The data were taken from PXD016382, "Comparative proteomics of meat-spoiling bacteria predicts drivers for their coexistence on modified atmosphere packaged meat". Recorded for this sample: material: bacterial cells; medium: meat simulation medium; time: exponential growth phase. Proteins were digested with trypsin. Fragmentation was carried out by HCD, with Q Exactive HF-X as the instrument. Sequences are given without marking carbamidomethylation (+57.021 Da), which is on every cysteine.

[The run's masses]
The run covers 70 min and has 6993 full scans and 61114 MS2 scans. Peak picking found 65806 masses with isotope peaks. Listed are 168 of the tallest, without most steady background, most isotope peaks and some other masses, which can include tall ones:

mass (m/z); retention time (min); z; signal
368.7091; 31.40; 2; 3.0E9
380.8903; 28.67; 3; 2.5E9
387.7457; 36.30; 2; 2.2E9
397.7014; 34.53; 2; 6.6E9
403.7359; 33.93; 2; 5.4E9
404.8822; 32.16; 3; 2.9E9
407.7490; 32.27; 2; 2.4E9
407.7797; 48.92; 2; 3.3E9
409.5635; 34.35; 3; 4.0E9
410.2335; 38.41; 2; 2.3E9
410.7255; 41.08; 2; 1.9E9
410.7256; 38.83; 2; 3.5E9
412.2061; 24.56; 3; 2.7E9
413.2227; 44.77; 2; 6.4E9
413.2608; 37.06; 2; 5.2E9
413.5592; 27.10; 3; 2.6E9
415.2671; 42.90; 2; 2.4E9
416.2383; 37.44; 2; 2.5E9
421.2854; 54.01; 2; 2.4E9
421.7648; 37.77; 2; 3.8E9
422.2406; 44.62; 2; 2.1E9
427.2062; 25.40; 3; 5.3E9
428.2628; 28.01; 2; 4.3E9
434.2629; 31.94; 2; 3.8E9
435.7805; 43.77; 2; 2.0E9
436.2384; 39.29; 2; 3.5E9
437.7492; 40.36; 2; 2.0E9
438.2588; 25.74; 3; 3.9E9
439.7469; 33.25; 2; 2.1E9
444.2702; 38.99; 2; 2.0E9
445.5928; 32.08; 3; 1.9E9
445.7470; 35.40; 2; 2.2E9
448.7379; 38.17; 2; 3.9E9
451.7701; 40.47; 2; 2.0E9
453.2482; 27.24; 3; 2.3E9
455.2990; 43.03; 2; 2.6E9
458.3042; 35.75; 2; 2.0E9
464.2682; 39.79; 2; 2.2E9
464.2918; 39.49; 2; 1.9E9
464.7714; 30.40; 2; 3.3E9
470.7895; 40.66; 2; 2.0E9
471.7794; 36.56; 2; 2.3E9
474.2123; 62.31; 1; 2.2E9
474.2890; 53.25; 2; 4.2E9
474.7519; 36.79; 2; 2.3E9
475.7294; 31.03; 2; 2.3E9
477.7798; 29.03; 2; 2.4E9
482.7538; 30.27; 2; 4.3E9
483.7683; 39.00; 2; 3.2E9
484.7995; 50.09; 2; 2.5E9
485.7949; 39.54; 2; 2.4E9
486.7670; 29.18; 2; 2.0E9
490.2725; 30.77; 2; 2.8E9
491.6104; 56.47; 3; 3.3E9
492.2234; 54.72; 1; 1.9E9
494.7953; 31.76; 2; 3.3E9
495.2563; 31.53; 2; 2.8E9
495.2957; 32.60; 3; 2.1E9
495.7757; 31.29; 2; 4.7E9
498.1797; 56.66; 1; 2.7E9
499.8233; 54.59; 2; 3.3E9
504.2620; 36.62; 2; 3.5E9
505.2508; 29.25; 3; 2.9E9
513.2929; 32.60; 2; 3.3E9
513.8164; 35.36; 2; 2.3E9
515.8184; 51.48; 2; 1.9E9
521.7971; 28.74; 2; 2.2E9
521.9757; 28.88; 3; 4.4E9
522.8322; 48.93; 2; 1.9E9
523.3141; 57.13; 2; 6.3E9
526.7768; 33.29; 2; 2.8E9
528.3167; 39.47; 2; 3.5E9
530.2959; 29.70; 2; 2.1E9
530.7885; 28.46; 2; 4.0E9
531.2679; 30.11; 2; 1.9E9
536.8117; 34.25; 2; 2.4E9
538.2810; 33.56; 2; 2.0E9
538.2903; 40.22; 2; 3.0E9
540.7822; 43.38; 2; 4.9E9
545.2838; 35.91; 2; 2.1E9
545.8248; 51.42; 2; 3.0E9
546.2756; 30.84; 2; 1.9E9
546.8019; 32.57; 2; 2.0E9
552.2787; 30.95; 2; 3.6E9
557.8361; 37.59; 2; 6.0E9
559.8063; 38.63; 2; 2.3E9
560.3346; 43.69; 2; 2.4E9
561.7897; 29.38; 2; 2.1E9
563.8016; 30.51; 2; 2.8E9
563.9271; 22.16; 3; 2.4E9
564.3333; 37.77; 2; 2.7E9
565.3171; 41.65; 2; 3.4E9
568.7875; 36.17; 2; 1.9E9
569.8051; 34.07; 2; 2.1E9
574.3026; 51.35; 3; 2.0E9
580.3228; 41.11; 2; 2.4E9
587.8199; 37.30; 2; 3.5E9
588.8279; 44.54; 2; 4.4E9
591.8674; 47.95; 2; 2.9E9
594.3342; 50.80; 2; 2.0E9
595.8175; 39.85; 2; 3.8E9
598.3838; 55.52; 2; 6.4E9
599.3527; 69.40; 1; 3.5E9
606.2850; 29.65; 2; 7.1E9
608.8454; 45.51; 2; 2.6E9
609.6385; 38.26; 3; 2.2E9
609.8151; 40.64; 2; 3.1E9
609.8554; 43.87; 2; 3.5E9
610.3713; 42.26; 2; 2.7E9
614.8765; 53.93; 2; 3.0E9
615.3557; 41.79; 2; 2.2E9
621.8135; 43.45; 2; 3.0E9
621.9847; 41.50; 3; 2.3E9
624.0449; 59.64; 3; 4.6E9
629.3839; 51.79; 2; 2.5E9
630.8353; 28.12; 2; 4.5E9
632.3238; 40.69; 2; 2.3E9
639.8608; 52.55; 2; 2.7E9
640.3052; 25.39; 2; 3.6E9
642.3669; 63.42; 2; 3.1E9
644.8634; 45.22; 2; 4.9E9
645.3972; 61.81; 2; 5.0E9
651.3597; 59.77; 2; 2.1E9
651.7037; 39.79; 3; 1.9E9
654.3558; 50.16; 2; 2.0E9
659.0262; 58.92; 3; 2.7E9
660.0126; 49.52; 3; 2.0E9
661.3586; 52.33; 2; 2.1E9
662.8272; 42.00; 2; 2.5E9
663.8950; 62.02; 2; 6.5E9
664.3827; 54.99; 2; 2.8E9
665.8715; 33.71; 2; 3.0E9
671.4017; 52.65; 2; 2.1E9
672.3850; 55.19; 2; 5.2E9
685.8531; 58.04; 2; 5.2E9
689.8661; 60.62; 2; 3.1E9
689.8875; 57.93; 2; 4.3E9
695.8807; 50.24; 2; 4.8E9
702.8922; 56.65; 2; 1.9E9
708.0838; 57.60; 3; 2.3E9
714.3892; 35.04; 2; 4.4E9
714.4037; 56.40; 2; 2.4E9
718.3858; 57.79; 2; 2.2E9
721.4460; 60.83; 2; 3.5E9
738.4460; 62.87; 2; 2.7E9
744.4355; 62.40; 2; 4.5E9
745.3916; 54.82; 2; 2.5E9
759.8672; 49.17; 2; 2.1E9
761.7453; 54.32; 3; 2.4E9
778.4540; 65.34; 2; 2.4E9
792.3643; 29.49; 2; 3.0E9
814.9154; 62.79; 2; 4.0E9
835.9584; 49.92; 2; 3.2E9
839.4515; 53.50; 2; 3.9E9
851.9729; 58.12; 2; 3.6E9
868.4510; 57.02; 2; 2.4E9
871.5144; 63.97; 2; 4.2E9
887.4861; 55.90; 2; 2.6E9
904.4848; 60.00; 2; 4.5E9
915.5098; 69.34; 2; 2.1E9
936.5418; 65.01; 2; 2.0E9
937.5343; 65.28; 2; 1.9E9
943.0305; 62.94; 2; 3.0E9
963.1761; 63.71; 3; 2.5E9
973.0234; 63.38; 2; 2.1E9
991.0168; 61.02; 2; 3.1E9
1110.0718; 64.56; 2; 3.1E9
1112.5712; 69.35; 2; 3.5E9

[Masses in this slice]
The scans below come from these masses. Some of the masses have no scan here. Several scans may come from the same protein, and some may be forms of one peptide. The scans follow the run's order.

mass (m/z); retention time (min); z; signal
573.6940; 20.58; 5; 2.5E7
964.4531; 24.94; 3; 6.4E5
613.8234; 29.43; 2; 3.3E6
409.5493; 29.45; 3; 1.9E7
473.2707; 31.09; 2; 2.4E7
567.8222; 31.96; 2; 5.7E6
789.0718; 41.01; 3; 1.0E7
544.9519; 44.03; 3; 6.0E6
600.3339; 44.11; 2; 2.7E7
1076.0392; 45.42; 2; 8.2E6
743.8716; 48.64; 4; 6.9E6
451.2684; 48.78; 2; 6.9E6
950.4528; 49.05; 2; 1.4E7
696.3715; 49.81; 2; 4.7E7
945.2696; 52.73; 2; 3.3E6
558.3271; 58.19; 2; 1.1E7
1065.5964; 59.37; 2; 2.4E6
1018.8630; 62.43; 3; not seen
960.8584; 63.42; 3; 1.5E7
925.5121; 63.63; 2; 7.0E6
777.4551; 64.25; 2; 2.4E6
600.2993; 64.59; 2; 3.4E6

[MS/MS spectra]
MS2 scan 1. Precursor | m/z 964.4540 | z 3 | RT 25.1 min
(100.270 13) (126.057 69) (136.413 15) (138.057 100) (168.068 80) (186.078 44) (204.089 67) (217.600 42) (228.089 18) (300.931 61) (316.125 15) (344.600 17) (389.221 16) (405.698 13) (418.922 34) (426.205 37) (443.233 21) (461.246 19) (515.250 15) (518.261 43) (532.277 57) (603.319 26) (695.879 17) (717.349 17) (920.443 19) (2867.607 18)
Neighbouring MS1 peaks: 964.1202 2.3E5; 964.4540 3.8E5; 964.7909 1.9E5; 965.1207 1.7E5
Leading candidate: unknown

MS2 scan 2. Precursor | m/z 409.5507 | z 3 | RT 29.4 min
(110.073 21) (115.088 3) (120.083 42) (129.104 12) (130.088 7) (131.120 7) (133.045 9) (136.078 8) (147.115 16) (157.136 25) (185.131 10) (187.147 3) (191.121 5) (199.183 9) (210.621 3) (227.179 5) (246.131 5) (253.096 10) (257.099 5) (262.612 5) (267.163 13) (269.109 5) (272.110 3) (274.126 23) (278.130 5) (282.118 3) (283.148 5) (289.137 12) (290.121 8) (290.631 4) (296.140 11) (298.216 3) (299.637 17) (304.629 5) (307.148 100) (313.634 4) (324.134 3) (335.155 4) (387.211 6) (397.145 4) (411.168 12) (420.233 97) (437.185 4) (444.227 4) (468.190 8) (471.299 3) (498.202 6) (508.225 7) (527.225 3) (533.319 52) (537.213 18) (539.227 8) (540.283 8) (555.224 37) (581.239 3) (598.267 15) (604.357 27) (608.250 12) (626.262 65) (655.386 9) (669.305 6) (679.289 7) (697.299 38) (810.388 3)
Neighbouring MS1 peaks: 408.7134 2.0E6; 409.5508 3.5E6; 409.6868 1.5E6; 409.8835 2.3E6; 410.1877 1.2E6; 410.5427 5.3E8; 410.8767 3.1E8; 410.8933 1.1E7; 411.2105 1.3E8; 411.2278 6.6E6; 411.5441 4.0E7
Leading candidate: FAESHPSPNLK
Confidence: highly likely
Alternatives: none
Peak identities:
Imm-F 120.083
Imm-H 110.073
y1 147.115
y1-H2O 129.104
y6 655.386
y10^2 540.283
y1-NH3 130.088
b6 669.305
a2 191.121
b6^2 335.155
y4 471.299
Apparently also in the isolation window: SAHDSGAALICK/3 at m/z 410.54, with b3 296.140, y2 307.148, b4 411.168, y3 420.233, b5 498.202, y4 533.319, b6 555.224, y5 604.357, b7 626.262, b8 697.299, b9 810.388

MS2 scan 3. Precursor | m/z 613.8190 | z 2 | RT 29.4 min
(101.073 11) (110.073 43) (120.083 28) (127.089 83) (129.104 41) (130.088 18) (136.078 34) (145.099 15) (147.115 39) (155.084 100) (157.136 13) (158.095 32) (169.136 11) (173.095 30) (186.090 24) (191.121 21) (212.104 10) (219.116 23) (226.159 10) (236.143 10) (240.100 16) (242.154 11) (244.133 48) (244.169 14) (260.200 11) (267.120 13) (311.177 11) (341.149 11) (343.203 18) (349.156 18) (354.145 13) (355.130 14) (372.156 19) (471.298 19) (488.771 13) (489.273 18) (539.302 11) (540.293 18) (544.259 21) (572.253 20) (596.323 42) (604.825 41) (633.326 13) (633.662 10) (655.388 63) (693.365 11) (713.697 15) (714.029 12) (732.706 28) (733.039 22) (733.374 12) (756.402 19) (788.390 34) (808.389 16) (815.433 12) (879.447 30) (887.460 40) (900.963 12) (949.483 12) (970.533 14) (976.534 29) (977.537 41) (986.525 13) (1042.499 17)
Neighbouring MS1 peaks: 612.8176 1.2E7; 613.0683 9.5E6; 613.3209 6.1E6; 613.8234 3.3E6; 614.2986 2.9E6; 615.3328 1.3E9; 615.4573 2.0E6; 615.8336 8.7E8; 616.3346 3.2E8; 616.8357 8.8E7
Same neutral mass as scan 2, at another charge and at about the same time. Shared peaks include that scan's y1, y4 and y6.
Leading candidate: FAESHPSPNLK
Confidence: almost certain
Alternatives: none
Peak identities:
y6 655.388
Imm-H 110.073
y1-H2O 129.104
y1 147.115
Imm-F 120.083
b2 219.116
a5 544.259
a2 191.121
b5 572.253
y4 471.298
y1-NH3 130.088
y2 260.200

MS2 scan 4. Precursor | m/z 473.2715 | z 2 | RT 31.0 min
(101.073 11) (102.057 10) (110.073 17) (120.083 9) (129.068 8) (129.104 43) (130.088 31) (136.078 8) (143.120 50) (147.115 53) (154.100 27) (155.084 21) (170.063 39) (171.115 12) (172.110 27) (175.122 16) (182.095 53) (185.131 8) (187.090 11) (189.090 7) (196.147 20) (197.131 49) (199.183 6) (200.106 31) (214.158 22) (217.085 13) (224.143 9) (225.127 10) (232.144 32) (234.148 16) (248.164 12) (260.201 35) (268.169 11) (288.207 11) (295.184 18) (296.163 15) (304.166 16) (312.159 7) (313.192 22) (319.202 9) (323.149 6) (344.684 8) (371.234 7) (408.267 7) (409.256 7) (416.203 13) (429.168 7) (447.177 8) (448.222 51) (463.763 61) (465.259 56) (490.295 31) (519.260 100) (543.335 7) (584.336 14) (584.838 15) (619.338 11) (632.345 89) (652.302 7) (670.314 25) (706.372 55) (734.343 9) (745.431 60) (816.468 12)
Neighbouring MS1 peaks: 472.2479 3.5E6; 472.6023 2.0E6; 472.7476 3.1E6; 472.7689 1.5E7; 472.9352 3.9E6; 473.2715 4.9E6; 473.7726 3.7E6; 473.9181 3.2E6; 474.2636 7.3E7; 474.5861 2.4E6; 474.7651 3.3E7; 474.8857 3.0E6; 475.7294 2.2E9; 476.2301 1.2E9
Leading candidate: QAILASEGR with an M+1 precursor
Confidence: almost certain
Alternatives: none
Peak identities:
y5 519.260
y6 632.345
precursor-H2O^2 463.763
y7 745.431
b2-H2O 182.095
y4 448.222
y2 232.144
b2 200.106
a2 172.110
b3 313.192
b3-H2O 295.184
y1 175.122
b3-NH3 296.163
internal SE 217.085
y8 816.468
a1 101.073
Imm-E 102.057
internal AI 185.131
internal SE-CO 189.090
b4-H2O 408.267

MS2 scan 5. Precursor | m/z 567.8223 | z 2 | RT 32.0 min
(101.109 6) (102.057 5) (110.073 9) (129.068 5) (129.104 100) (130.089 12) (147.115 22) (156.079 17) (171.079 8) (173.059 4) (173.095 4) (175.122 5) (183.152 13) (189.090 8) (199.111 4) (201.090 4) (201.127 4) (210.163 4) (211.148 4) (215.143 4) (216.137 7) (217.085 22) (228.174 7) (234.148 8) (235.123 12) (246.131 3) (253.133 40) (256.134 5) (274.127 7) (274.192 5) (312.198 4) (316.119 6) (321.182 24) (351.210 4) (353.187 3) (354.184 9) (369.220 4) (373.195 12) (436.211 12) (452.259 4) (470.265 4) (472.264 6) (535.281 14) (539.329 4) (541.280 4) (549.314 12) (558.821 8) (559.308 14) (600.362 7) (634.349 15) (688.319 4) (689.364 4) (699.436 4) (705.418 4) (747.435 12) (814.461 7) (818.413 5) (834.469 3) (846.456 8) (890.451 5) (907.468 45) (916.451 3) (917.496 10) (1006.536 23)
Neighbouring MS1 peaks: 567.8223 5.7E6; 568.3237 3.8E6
Leading candidate: KVCLVVDSSK
Confidence: almost certain
Alternatives: none
Peak identities:
y1-H2O 129.104
y8 907.468
y3 321.182
y9 1006.536
y1 147.115
y6 634.349
precursor-NH3^2 559.308
y5 535.281
y4 436.211
internal VCL 373.195
y7 747.435
y1-NH3 130.089
y2 234.148
precursor-H2O^2 558.821
y2-H2O 216.137
b7 814.461
b2 228.174
b5 600.362
a1 101.109
internal VCLV 472.264
b2-H2O 210.163
b2-NH3 211.148
b6 699.436

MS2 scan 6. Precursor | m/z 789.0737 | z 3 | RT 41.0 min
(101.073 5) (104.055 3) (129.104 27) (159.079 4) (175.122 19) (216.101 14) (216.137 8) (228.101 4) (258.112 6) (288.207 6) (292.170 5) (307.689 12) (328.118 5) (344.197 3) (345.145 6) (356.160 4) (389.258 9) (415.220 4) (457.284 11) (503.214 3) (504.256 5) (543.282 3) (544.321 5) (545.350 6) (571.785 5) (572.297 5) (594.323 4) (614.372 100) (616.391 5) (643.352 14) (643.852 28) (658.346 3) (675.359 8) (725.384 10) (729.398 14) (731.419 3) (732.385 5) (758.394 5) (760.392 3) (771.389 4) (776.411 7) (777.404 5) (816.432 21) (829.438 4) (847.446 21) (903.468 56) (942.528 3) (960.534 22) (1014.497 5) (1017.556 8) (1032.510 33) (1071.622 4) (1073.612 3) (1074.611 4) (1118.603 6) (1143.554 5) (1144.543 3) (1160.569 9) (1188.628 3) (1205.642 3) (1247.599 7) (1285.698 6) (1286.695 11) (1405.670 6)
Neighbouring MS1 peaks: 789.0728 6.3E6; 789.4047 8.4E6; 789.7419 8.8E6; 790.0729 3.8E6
Leading candidate: SKGALSMTAIGTSQESSDPQTIR
Confidence: almost certain
Alternatives: none
Peak identities:
y5 614.372
y8 903.468
y9 1032.510
b10 960.534
y7 816.432
b9 847.446
y1 175.122
y6 729.398
internal SQ 216.101
y5^2 307.689
b5 457.284
y3 389.258
y10 1160.569
b11 1017.556
b7 675.359
b2 216.137
y11 1247.599
b8 776.411
y13 1405.670
y2 288.207
b12 1118.603
internal SQE 345.145
internal QE 258.112
Imm-Q 101.073
y10-H2O^2 571.785
b6 544.321
y9-H2O 1014.497
b8-H2O 758.394
y10-NH3 1143.554
b9-H2O^2 415.220
b13-H2O^2 594.323
b9-H2O 829.438
internal GT 159.079
b13 1205.642
Imm-M 104.055
b4 344.197
b14-H2O^2 658.346
b10-H2O 942.528

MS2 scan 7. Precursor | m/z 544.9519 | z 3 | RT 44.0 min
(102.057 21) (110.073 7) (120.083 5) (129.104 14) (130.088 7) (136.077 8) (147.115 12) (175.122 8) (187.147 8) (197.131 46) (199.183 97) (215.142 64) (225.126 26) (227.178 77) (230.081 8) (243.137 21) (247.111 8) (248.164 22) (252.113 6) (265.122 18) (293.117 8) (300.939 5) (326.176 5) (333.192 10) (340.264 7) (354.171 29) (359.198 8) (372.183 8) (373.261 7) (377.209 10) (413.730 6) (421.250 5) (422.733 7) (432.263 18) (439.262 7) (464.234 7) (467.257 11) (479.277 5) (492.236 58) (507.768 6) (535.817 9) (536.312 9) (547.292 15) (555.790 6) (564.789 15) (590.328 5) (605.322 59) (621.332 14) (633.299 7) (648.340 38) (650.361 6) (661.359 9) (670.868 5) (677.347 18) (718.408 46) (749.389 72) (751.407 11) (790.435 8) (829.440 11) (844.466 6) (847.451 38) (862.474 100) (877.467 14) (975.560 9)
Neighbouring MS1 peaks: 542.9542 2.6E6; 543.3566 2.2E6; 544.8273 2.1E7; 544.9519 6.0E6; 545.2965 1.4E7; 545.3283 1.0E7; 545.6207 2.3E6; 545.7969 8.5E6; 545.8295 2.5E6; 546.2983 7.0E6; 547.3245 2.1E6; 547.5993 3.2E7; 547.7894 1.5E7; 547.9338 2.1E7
Leading candidate: EYVIGGHSLGGVMASR
Confidence: highly likely
Alternatives: none
Peak identities:
a1 102.057
a2 265.122
y7 677.347
y12^2 564.789
y9 877.467
y13^2 621.332
y3 333.192
y8 790.435
y1 175.122
b2 293.117
Imm-Y 136.077
y4 464.234
Imm-H 110.073
y10^2 507.768
y12-H2O^2 555.790
y14^2 670.868
Apparently also in the isolation window: ELELIDETK/2 at m/z 545.29, with y1 147.115, b2 243.137, y2 248.164, b3 372.183, y3 377.209, y4 492.236, y5 605.322, y6 718.408, y7 847.451

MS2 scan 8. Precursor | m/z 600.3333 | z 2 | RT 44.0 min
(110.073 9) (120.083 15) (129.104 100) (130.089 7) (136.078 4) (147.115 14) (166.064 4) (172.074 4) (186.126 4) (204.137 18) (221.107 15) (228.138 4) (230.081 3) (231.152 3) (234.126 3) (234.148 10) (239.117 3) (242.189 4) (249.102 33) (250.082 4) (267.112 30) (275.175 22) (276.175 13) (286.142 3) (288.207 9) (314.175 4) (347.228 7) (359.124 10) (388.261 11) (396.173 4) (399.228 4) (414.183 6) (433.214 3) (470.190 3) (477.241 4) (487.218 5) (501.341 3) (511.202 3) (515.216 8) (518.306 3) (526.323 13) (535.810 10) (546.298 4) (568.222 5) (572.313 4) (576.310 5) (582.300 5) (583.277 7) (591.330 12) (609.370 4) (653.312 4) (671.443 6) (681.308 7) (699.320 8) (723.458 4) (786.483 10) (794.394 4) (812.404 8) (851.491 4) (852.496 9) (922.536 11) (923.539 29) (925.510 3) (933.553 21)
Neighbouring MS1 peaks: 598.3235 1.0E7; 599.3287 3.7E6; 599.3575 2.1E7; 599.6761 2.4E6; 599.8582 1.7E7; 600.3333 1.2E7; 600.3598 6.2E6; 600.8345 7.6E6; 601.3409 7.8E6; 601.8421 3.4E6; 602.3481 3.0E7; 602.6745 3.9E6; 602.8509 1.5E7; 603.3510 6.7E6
Leading candidate: EHFDGLIIAGK
Confidence: almost certain
Alternatives: none
Peak identities:
y1-H2O 129.104
b2-H2O 249.102
b2 267.112
y3 275.175
y9 933.553
y2 204.137
Imm-F 120.083
y1 147.115
precursor-H2O^2 591.330
y4 388.261
y10^2 535.810
y8 786.483
Imm-H 110.073
b7 812.404
b6 699.320
b6-H2O 681.308
y1-NH3 130.089
b3 414.183
b5-H2O 568.222
y2-H2O 186.126
b7-H2O 794.394
b3-H2O 396.173
internal DGLI 399.228
a2 239.117
internal DGL 286.142
b4-H2O 511.202
internal FDGL 433.214

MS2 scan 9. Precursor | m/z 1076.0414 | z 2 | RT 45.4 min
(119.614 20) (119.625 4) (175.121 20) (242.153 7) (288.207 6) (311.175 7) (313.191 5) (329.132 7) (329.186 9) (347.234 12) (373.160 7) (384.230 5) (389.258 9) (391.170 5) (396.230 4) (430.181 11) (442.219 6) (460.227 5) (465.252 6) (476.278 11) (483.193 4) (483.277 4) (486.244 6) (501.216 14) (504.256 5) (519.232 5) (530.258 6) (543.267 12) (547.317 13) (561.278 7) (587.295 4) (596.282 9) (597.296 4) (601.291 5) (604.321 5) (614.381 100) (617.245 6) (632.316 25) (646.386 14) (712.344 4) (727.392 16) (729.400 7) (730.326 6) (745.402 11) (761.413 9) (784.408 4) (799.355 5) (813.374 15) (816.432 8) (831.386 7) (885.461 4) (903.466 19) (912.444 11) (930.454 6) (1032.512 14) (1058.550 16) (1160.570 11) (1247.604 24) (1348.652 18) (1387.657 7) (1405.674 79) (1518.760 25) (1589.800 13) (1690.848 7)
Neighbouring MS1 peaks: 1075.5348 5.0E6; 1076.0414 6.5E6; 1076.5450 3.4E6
Leading candidate: GALSMTAIGTSQESSDPQTIR with an M+1 precursor
Confidence: almost certain
Alternatives: none
Peak identities:
y13 1405.674
b7 632.316
y14 1518.760
b13 1247.604
y1 175.121
b10 903.466
y12 1348.652
b8-H2O 727.392
y9 1032.512
y15 1589.800
b6-H2O 543.267
y10 1160.570
b8 745.402
b4 329.186
y3 389.258
y7 816.432
y16 1690.848
y6 729.400
b4-H2O 311.175
b6 561.278
b3 242.153
y13-H2O 1387.657
b5-H2O 442.219
y2 288.207
a7 604.321
internal SMTA 391.170
b5 460.227
b10-H2O 885.461
b9-H2O 784.408

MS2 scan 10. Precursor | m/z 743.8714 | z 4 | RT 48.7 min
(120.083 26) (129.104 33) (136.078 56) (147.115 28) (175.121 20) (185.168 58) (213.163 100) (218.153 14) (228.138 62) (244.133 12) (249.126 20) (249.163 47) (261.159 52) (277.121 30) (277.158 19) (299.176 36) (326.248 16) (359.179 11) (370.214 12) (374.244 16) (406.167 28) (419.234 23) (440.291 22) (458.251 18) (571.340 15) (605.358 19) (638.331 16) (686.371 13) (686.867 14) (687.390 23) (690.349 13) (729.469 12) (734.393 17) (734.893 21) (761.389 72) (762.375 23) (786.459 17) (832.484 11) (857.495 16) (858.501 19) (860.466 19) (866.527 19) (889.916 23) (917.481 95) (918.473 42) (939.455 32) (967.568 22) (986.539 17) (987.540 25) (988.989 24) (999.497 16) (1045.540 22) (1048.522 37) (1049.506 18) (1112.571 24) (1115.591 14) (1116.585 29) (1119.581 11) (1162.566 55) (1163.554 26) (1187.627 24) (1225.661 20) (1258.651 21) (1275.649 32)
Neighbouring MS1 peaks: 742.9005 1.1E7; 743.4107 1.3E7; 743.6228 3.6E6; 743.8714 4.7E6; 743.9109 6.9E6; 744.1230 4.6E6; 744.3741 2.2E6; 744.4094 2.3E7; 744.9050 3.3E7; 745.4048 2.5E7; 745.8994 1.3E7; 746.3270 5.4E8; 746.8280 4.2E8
Leading candidate: YLSENQFLVVGNDHLGHGDSVATVEDR with an M+1 precursor
Confidence: about even
Alternatives: none
Peak identities:
Imm-Y 136.078
a2 249.163
y18^2 939.455
Imm-F 120.083
y19^2 988.989
y17^2 889.916
y1 175.121
b2 277.158
y6 690.349

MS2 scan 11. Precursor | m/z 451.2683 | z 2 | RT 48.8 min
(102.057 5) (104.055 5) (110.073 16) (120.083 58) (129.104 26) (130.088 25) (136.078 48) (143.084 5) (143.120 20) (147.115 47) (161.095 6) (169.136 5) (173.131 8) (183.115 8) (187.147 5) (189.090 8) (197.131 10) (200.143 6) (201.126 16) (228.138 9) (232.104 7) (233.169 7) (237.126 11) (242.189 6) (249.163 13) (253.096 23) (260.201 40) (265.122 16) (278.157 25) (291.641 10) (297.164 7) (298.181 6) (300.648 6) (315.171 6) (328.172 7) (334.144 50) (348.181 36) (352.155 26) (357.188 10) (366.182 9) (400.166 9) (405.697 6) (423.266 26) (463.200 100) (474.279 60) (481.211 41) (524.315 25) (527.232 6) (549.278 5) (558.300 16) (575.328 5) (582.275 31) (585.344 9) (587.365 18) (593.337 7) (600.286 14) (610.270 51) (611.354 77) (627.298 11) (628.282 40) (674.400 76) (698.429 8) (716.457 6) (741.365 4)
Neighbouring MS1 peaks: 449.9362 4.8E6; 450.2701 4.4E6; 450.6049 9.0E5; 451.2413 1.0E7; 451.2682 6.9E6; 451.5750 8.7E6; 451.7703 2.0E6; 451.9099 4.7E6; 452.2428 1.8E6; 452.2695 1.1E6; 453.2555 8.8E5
Leading candidate: GGISLPVMK
Confidence: almost certain
Alternatives: none
Peak identities:
y6 674.400
y4 474.279
y1 147.115
y1-H2O 129.104
y2 278.157
y1-NH3 130.088
y5 587.365
b3 228.138
b4-H2O 297.164
internal PVM 328.172
internal SLP 298.181
b4 315.171
a3 200.143
Imm-M 104.055

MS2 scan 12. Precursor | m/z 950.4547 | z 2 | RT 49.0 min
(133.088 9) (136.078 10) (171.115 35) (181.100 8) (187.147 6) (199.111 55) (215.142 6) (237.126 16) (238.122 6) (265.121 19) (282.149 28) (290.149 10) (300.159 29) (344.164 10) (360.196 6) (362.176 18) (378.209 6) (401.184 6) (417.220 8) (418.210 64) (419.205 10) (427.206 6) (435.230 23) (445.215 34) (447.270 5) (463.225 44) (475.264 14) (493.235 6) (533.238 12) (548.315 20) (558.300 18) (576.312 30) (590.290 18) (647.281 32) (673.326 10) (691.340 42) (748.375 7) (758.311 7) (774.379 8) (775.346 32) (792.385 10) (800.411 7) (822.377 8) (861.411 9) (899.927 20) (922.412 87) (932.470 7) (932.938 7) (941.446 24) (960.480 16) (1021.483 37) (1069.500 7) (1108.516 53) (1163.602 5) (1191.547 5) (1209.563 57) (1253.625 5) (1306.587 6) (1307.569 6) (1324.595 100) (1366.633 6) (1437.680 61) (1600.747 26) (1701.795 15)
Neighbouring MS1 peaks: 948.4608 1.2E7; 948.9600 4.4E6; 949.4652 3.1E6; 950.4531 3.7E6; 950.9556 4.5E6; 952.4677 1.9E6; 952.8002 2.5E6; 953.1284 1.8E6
Leading candidate: TPTYLDTSVFQNDQRD
Confidence: almost certain
Alternatives: none
Peak identities:
y11 1324.595
y7 922.412
y3 418.210
y12 1437.680
y10 1209.563
b2 199.111
y9 1108.516
b4 463.225
b6 691.340
y8 1021.483
a2 171.115
b4-H2O 445.215
y5 647.281
y6 775.346
b5 576.312
b3 300.159
b3-H2O 282.149
y13 1600.747
precursor-H2O^2 941.446
a4 435.230
a5 548.315
y15^2 899.927
internal TY 265.121
internal PTY 362.176
internal PTYLD 590.290
b5-H2O 558.300
internal TY-CO 237.126
b9-H2O 960.480
y14 1701.795
internal PTYL 475.264
y4 533.238
b7 792.385
y2 290.149
b6-H2O 673.326
Imm-Y 136.078
internal PTY-H2O 344.164
b8-H2O 861.411
b2-H2O 181.100
b7-H2O 774.379
y6-NH3 758.311
y11-NH3 1307.569
internal TYL 378.209
internal TYLD 493.235
internal TYL-H2O 360.196
y3-NH3 401.184
y11-H2O 1306.587
y10-H2O 1191.547
b11 1253.625

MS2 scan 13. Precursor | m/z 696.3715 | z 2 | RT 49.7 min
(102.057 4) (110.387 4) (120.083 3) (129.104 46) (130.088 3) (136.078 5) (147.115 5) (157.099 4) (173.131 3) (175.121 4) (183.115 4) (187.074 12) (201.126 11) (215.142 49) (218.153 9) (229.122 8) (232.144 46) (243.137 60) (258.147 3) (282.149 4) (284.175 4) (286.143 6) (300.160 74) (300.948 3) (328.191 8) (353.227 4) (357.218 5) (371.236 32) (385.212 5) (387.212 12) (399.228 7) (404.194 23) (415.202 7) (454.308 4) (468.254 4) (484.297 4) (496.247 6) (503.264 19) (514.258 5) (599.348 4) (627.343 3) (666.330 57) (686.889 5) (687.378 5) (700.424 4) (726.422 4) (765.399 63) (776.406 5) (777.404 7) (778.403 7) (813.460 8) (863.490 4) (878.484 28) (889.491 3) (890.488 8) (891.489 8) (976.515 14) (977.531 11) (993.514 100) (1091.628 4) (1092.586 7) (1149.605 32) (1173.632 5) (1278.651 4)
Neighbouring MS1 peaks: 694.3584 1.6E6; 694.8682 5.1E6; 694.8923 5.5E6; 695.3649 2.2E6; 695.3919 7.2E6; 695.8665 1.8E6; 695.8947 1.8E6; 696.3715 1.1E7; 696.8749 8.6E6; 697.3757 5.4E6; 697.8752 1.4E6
Leading candidate: [Acetyl]-VTGVDIVKSM[Oxidation]ER
Confidence: more likely than not
Alternatives: none
Peak identities:
y8 993.514
b3 300.160
y6 765.399
b2 243.137
y5 666.330
a2 215.142
internal GV-CO 129.104
y10 1149.605
a4 371.236
y7 878.484
internal DI-CO 201.126
internal VDI 328.191
internal DI 229.122
y9 1092.586
b4 399.228
b5-H2O 496.247
b5 514.258
internal GVDI 385.212
internal GV 157.099
Imm-E 102.057
y1 175.121
b3-H2O 282.149
a6 599.348
internal TGV 258.147
b6 627.343

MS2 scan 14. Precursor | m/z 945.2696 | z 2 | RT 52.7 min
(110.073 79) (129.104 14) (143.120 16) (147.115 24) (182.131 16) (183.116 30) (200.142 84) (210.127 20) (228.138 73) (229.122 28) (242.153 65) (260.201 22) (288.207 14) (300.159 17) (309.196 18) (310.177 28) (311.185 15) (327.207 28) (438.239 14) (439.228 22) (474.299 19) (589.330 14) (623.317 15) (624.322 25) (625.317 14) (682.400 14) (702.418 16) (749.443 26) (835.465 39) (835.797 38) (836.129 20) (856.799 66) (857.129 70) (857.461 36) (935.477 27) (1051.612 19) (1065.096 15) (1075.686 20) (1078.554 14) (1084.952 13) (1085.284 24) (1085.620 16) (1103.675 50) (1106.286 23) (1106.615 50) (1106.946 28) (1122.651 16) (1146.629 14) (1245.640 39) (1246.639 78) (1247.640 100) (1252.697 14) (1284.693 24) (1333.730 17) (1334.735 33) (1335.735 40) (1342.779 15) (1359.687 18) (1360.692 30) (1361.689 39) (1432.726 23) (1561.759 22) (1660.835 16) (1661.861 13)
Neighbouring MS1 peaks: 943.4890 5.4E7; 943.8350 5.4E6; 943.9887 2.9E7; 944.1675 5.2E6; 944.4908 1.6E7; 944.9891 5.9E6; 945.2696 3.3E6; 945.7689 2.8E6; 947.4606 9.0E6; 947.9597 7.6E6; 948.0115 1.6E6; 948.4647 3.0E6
Leading candidate: not identified

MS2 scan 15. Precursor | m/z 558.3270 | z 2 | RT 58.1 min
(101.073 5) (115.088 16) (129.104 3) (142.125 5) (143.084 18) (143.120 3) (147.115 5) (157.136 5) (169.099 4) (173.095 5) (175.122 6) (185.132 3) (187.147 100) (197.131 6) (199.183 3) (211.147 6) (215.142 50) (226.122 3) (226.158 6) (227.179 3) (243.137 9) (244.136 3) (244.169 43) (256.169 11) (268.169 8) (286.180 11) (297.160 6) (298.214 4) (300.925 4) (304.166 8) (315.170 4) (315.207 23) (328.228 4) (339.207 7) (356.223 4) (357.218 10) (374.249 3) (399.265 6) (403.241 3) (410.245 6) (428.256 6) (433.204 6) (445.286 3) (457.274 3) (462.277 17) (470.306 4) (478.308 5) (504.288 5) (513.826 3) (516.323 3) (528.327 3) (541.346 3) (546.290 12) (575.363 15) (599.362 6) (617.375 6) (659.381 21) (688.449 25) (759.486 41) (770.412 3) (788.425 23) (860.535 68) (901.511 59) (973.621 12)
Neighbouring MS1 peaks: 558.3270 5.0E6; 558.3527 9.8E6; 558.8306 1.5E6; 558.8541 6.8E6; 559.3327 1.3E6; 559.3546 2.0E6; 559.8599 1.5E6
Leading candidate: TILELLEER
Confidence: almost certain
Alternatives: none
Peak identities:
a2 187.147
y7 901.511
b2 215.142
y6 788.425
y5 659.381
y4 546.290
y2 304.166
y1 175.122
b2-H2O 197.131
internal ILE 356.223
b3 328.228
b4 457.274
y6-H2O 770.412

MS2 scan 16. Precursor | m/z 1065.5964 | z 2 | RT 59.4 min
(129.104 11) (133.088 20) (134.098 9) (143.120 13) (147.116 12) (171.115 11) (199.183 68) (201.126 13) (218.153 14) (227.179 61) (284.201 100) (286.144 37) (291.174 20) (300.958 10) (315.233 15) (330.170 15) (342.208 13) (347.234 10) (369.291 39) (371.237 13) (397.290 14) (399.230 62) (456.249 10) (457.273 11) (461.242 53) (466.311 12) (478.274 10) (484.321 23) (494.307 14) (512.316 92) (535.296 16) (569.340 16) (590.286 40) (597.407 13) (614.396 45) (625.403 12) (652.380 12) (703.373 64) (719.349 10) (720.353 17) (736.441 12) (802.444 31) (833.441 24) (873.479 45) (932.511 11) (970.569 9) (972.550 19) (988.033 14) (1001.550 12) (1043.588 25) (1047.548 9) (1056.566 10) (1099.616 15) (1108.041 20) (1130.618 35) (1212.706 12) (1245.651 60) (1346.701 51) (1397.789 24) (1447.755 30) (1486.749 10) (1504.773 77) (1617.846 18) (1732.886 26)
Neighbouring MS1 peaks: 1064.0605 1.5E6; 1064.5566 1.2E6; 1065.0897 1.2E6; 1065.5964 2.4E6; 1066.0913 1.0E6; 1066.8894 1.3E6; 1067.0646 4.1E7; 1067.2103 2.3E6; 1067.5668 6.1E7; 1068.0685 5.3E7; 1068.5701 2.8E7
Leading candidate: no confident match

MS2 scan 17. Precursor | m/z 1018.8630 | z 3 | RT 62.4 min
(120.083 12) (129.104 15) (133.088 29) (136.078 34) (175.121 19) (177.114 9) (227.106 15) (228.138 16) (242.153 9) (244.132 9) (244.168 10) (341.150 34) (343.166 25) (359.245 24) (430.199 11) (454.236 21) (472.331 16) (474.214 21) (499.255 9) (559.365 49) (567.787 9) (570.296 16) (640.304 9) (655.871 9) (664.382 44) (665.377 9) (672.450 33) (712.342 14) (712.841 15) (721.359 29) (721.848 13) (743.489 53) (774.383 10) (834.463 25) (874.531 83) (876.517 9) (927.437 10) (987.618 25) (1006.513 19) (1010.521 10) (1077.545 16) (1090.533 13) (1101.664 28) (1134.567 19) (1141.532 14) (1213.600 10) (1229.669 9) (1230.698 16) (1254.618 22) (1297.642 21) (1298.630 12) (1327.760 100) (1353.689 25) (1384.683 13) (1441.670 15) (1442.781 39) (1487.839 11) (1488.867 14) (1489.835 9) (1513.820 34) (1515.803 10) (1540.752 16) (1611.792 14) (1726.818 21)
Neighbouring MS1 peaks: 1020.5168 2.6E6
Leading candidate: AGVDIQHIGDAGYSGVADPENLMALSIAIR with an M+1 precursor
Confidence: almost certain
Alternatives: none
Peak identities:
y12 1327.760
y8 874.531
y7 743.489
y5 559.365
y12^2 664.382
y13 1442.781
Imm-Y 136.078
y14 1513.820
internal PEN 341.150
y6 672.450
y10 1101.664
b4 343.166
b8 834.463
y9 987.618
y3 359.245
internal PENL 454.236
b13 1297.642
b18 1726.818
y1 175.121
b12 1134.567
b10 1006.513
b3 228.138
b16 1540.752
y4 472.331
b11 1077.545
y11 1230.698
internal PE 227.106
b15 1441.670
b15-NH3^2 712.841
b17 1611.792
b15-H2O^2 712.342
b14 1384.683
b22^2 1090.533
y12-NH3^2 655.871
b12^2 567.787
internal IQ 242.153
internal SGV 244.132

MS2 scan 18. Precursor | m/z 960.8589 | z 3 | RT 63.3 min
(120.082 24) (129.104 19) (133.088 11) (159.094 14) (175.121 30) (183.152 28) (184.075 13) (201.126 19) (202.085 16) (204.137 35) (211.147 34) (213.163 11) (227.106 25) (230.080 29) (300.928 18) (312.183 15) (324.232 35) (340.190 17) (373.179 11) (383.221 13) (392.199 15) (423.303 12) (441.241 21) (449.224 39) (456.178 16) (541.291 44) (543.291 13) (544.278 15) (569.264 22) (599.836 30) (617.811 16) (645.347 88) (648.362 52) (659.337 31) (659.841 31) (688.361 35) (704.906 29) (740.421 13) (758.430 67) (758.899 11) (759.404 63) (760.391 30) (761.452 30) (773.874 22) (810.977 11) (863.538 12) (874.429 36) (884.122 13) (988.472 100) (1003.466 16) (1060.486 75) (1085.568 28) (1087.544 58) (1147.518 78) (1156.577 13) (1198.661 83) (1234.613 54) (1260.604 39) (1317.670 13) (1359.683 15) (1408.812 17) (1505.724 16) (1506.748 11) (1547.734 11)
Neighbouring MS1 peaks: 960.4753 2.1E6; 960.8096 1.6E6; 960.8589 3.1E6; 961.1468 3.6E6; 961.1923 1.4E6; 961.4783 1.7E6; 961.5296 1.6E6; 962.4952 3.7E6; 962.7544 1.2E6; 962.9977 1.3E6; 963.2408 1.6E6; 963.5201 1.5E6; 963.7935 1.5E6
Leading candidate: KGWATTIPTELPILVISGDQDPVGGMGK
Confidence: almost certain
Alternatives: none
Peak identities:
b6 645.347
b11 1198.661
y12 1147.518
y11 1060.486
b7 758.430
b12^2 648.362
y13 1260.604
y5 449.224
internal LPI 324.232
y2 204.137
internal IP 211.147
b14^2 761.452
b11^2 599.836
b13^2 704.906
b10 1085.568
internal IP-CO 183.152
internal IPTE 441.241
y1-H2O 129.104
internal IS 201.126
b13 1408.812
internal ELP 340.190
y10 1003.466
y14 1359.683
y4 392.199
Imm-W 159.094
b10^2 543.291
b7-H2O 740.421
internal PILV 423.303
internal ISGD 373.179
internal LV 213.163
b15^2 810.977
Apparently also in the isolation window: NDPELGKYWASLGDVFVNDAFGTAHR/3 at m/z 960.48, with y1 175.121, b2 230.080, y2 312.183, y3 383.221, b4 456.178, y5 541.291, b5 569.264, y6 688.361, y7 759.404, y8 874.429, y9 988.472, y10 1087.544, y11 1234.613, y14 1505.724

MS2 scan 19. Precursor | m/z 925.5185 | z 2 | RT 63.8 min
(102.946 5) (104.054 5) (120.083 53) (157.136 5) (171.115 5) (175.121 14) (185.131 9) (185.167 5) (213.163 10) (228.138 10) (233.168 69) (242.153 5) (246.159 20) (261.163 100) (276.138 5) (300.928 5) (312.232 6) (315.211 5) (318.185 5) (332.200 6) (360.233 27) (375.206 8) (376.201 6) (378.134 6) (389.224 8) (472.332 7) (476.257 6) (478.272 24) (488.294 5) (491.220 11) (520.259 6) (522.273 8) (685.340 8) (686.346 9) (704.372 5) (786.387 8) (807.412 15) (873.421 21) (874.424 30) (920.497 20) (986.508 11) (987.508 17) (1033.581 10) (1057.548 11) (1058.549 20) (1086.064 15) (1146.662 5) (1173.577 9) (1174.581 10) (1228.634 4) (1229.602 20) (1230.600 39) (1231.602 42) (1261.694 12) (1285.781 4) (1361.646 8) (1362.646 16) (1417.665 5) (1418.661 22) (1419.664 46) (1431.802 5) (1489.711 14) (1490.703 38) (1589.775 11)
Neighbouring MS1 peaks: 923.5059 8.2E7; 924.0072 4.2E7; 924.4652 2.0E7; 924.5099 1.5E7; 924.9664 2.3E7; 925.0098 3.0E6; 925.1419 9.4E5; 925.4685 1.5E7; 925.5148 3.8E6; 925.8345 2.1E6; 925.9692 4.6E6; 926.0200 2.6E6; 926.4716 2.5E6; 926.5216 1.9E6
Leading candidate: LAFSGIDLIISNQPFSK
Confidence: almost certain
Alternatives: none
Peak identities:
Imm-F 120.083
y4 478.272
y8 920.497
y7 807.412
y11 1261.694
y9 1033.581
b2 185.131
b5 476.257
b3 332.200
b7 704.372
y10 1146.662
a2 157.136
y13 1431.802
Apparently also in the isolation window: FLVAGMGDALSTYFEAR/2 at m/z 924.46, with y1 175.121, y2 246.159, b2 261.163, b3 360.233, y3 375.206, b5 488.294, y4 522.273, y5 685.340, y6 786.387, y7 873.421, y8 986.508, y9 1057.548, y11 1229.602, y13 1417.665

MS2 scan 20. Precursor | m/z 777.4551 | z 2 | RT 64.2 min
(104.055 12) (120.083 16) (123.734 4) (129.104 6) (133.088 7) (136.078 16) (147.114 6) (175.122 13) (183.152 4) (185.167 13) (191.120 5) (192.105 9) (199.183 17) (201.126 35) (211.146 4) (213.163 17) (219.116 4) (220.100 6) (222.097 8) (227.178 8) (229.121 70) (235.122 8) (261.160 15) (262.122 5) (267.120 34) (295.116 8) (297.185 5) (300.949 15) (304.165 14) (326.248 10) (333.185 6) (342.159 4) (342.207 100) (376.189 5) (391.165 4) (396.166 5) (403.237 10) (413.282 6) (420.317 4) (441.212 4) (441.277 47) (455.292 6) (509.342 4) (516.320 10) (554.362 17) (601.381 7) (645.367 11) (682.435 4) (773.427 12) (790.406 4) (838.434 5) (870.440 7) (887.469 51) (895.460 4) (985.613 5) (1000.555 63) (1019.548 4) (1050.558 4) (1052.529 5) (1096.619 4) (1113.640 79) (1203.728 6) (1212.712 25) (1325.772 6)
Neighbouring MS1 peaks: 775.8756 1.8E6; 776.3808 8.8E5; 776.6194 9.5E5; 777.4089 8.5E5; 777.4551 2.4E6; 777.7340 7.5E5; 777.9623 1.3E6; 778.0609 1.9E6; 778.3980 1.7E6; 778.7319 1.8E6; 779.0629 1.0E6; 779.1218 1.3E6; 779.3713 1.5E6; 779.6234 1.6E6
Leading candidate: DILVLLNQELVER
Confidence: highly likely
Alternatives: none
Peak identities:
b3 342.207
y9 1113.640
b2 229.121
y8 1000.555
y7 887.469
b4 441.277
a2 201.126
y10 1212.712
b5 554.362
internal IL-CO 199.183
internal LV 213.163
y2 304.165
internal LV-CO 185.167
y1 175.122
y6 773.427
y5 645.367
y3 403.237
internal ILV 326.248
y4 516.320
internal IL 227.178
y7-NH3 870.440
a4 413.282
y9-NH3 1096.619

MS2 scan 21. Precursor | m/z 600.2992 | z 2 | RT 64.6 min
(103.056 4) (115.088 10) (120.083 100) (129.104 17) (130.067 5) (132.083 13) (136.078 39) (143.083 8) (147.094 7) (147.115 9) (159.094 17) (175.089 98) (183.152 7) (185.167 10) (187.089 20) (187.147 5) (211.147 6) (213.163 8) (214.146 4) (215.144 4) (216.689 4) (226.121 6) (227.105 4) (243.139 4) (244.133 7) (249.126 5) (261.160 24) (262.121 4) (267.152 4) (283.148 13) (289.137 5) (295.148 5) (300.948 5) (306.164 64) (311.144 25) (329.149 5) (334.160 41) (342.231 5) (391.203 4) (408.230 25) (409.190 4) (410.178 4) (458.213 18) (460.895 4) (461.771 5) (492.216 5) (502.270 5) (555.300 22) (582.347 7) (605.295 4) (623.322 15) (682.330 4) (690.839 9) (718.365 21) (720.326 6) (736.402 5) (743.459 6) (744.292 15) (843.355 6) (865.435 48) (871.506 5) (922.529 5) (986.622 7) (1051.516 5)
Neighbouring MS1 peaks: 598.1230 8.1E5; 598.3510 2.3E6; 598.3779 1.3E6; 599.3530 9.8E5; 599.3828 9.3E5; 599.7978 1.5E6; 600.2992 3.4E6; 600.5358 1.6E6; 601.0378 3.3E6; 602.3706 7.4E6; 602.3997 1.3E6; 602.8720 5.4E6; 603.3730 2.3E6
Leading candidate: FWFYFFNK with an M+1 precursor
Confidence: almost certain
Alternatives: none
Peak identities:
Imm-F 120.083
a2 306.164
y6 865.435
b2 334.160
Imm-Y 136.078
internal FY 311.144
y3 408.230
y2 261.160
y4 555.300
y5 718.365
internal FYF 458.213
y1-H2O 129.104
Imm-W 159.094
internal FY-CO 283.148
y1 147.115
y2-NH3 244.133
internal FF 295.148
y7 1051.516
internal FF-CO 267.152
internal FN 262.121
y3-NH3 391.203
internal FFN 409.190

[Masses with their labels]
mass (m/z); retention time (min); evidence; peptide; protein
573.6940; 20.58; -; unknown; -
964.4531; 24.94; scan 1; unknown; -
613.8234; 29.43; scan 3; FAESHPSPNLK; Alpha/beta hydrolase (A0A7Z8G432)
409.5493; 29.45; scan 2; FAESHPSPNLK; Alpha/beta hydrolase (A0A7Z8G432)
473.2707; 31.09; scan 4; QAILASEGR with an M+1 precursor; PEP phosphonomutase (A0A5F0MV53)
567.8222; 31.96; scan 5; KVCLVVDSSK; DeoR family transcriptional regulator (A0A7Z8CX80)
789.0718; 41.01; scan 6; SKGALSMTAIGTSQESSDPQTIR; PEP phosphonomutase (A0A5F0MV53)
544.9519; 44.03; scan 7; EYVIGGHSLGGVMASR; a variant or close relative of Alpha/beta hydrolase (A0A7Z8G432)
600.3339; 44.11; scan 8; EHFDGLIIAGK; PEP phosphonomutase (A0A5F0MV53)
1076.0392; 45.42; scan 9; GALSMTAIGTSQESSDPQTIR with an M+1 precursor; PEP phosphonomutase (A0A5F0MV53)
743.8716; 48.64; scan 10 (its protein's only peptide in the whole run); YLSENQFLVVGNDHLGHGDSVATVEDR with an M+1 precursor (uncertain); Esterase (A0A5F0MGA9), if the peptide is right (rests on one peptide)
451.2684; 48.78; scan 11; GGISLPVMK; DeoR family transcriptional regulator (A0A7Z8CX80)
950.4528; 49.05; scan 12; TPTYLDTSVFQNDQRD; Pore-forming protein (A0A7Z8CZ57)
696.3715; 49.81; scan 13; [Acetyl]-VTGVDIVKSM[Oxidation]ER (uncertain); -
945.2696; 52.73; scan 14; unknown; -
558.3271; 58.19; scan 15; TILELLEER; DeoR family transcriptional regulator (A0A7Z8CX80)
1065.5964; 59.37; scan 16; unknown; -
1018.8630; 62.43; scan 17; AGVDIQHIGDAGYSGVADPENLMALSIAIR with an M+1 precursor; PEP phosphonomutase (A0A5F0MV53)
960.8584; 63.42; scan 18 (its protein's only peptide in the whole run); KGWATTIPTELPILVISGDQDPVGGMGK; Esterase (A0A5F0MGA9) (rests on one peptide)
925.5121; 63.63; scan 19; LAFSGIDLIISNQPFSK; DeoR family transcriptional regulator (A0A7Z8CX80)
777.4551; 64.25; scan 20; DILVLLNQELVER; DeoR family transcriptional regulator (A0A7Z8CX80)
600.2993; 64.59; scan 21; FWFYFFNK with an M+1 precursor; Pore-forming protein (A0A7Z8CZ57)

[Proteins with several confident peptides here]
- Scans 2, 3 and 7: 2 peptides of Alpha/beta hydrolase (CKN69_11045, A0A7Z8G432) or of its close relatives.
- Scans 4, 6, 8, 9 and 17: 5 peptides of PEP phosphonomutase (CKN69_07195, A0A5F0MV53). These scans cover residues 22-30, 161-171, 223-245 and 254-283 of its 298 residues.
- Scans 5, 11, 15, 19 and 20: 5 peptides of DeoR family transcriptional regulator (CKN69_10340, A0A7Z8CX80). These scans cover residues 9-17, 39-51, 54-62, 201-210 and 219-235 of its 253 residues.
- Scans 12 and 21: 2 peptides of Pore-forming protein (CKN69_10325, A0A7Z8CZ57). These scans cover residues 111-118 and 144-159 of its 159 residues.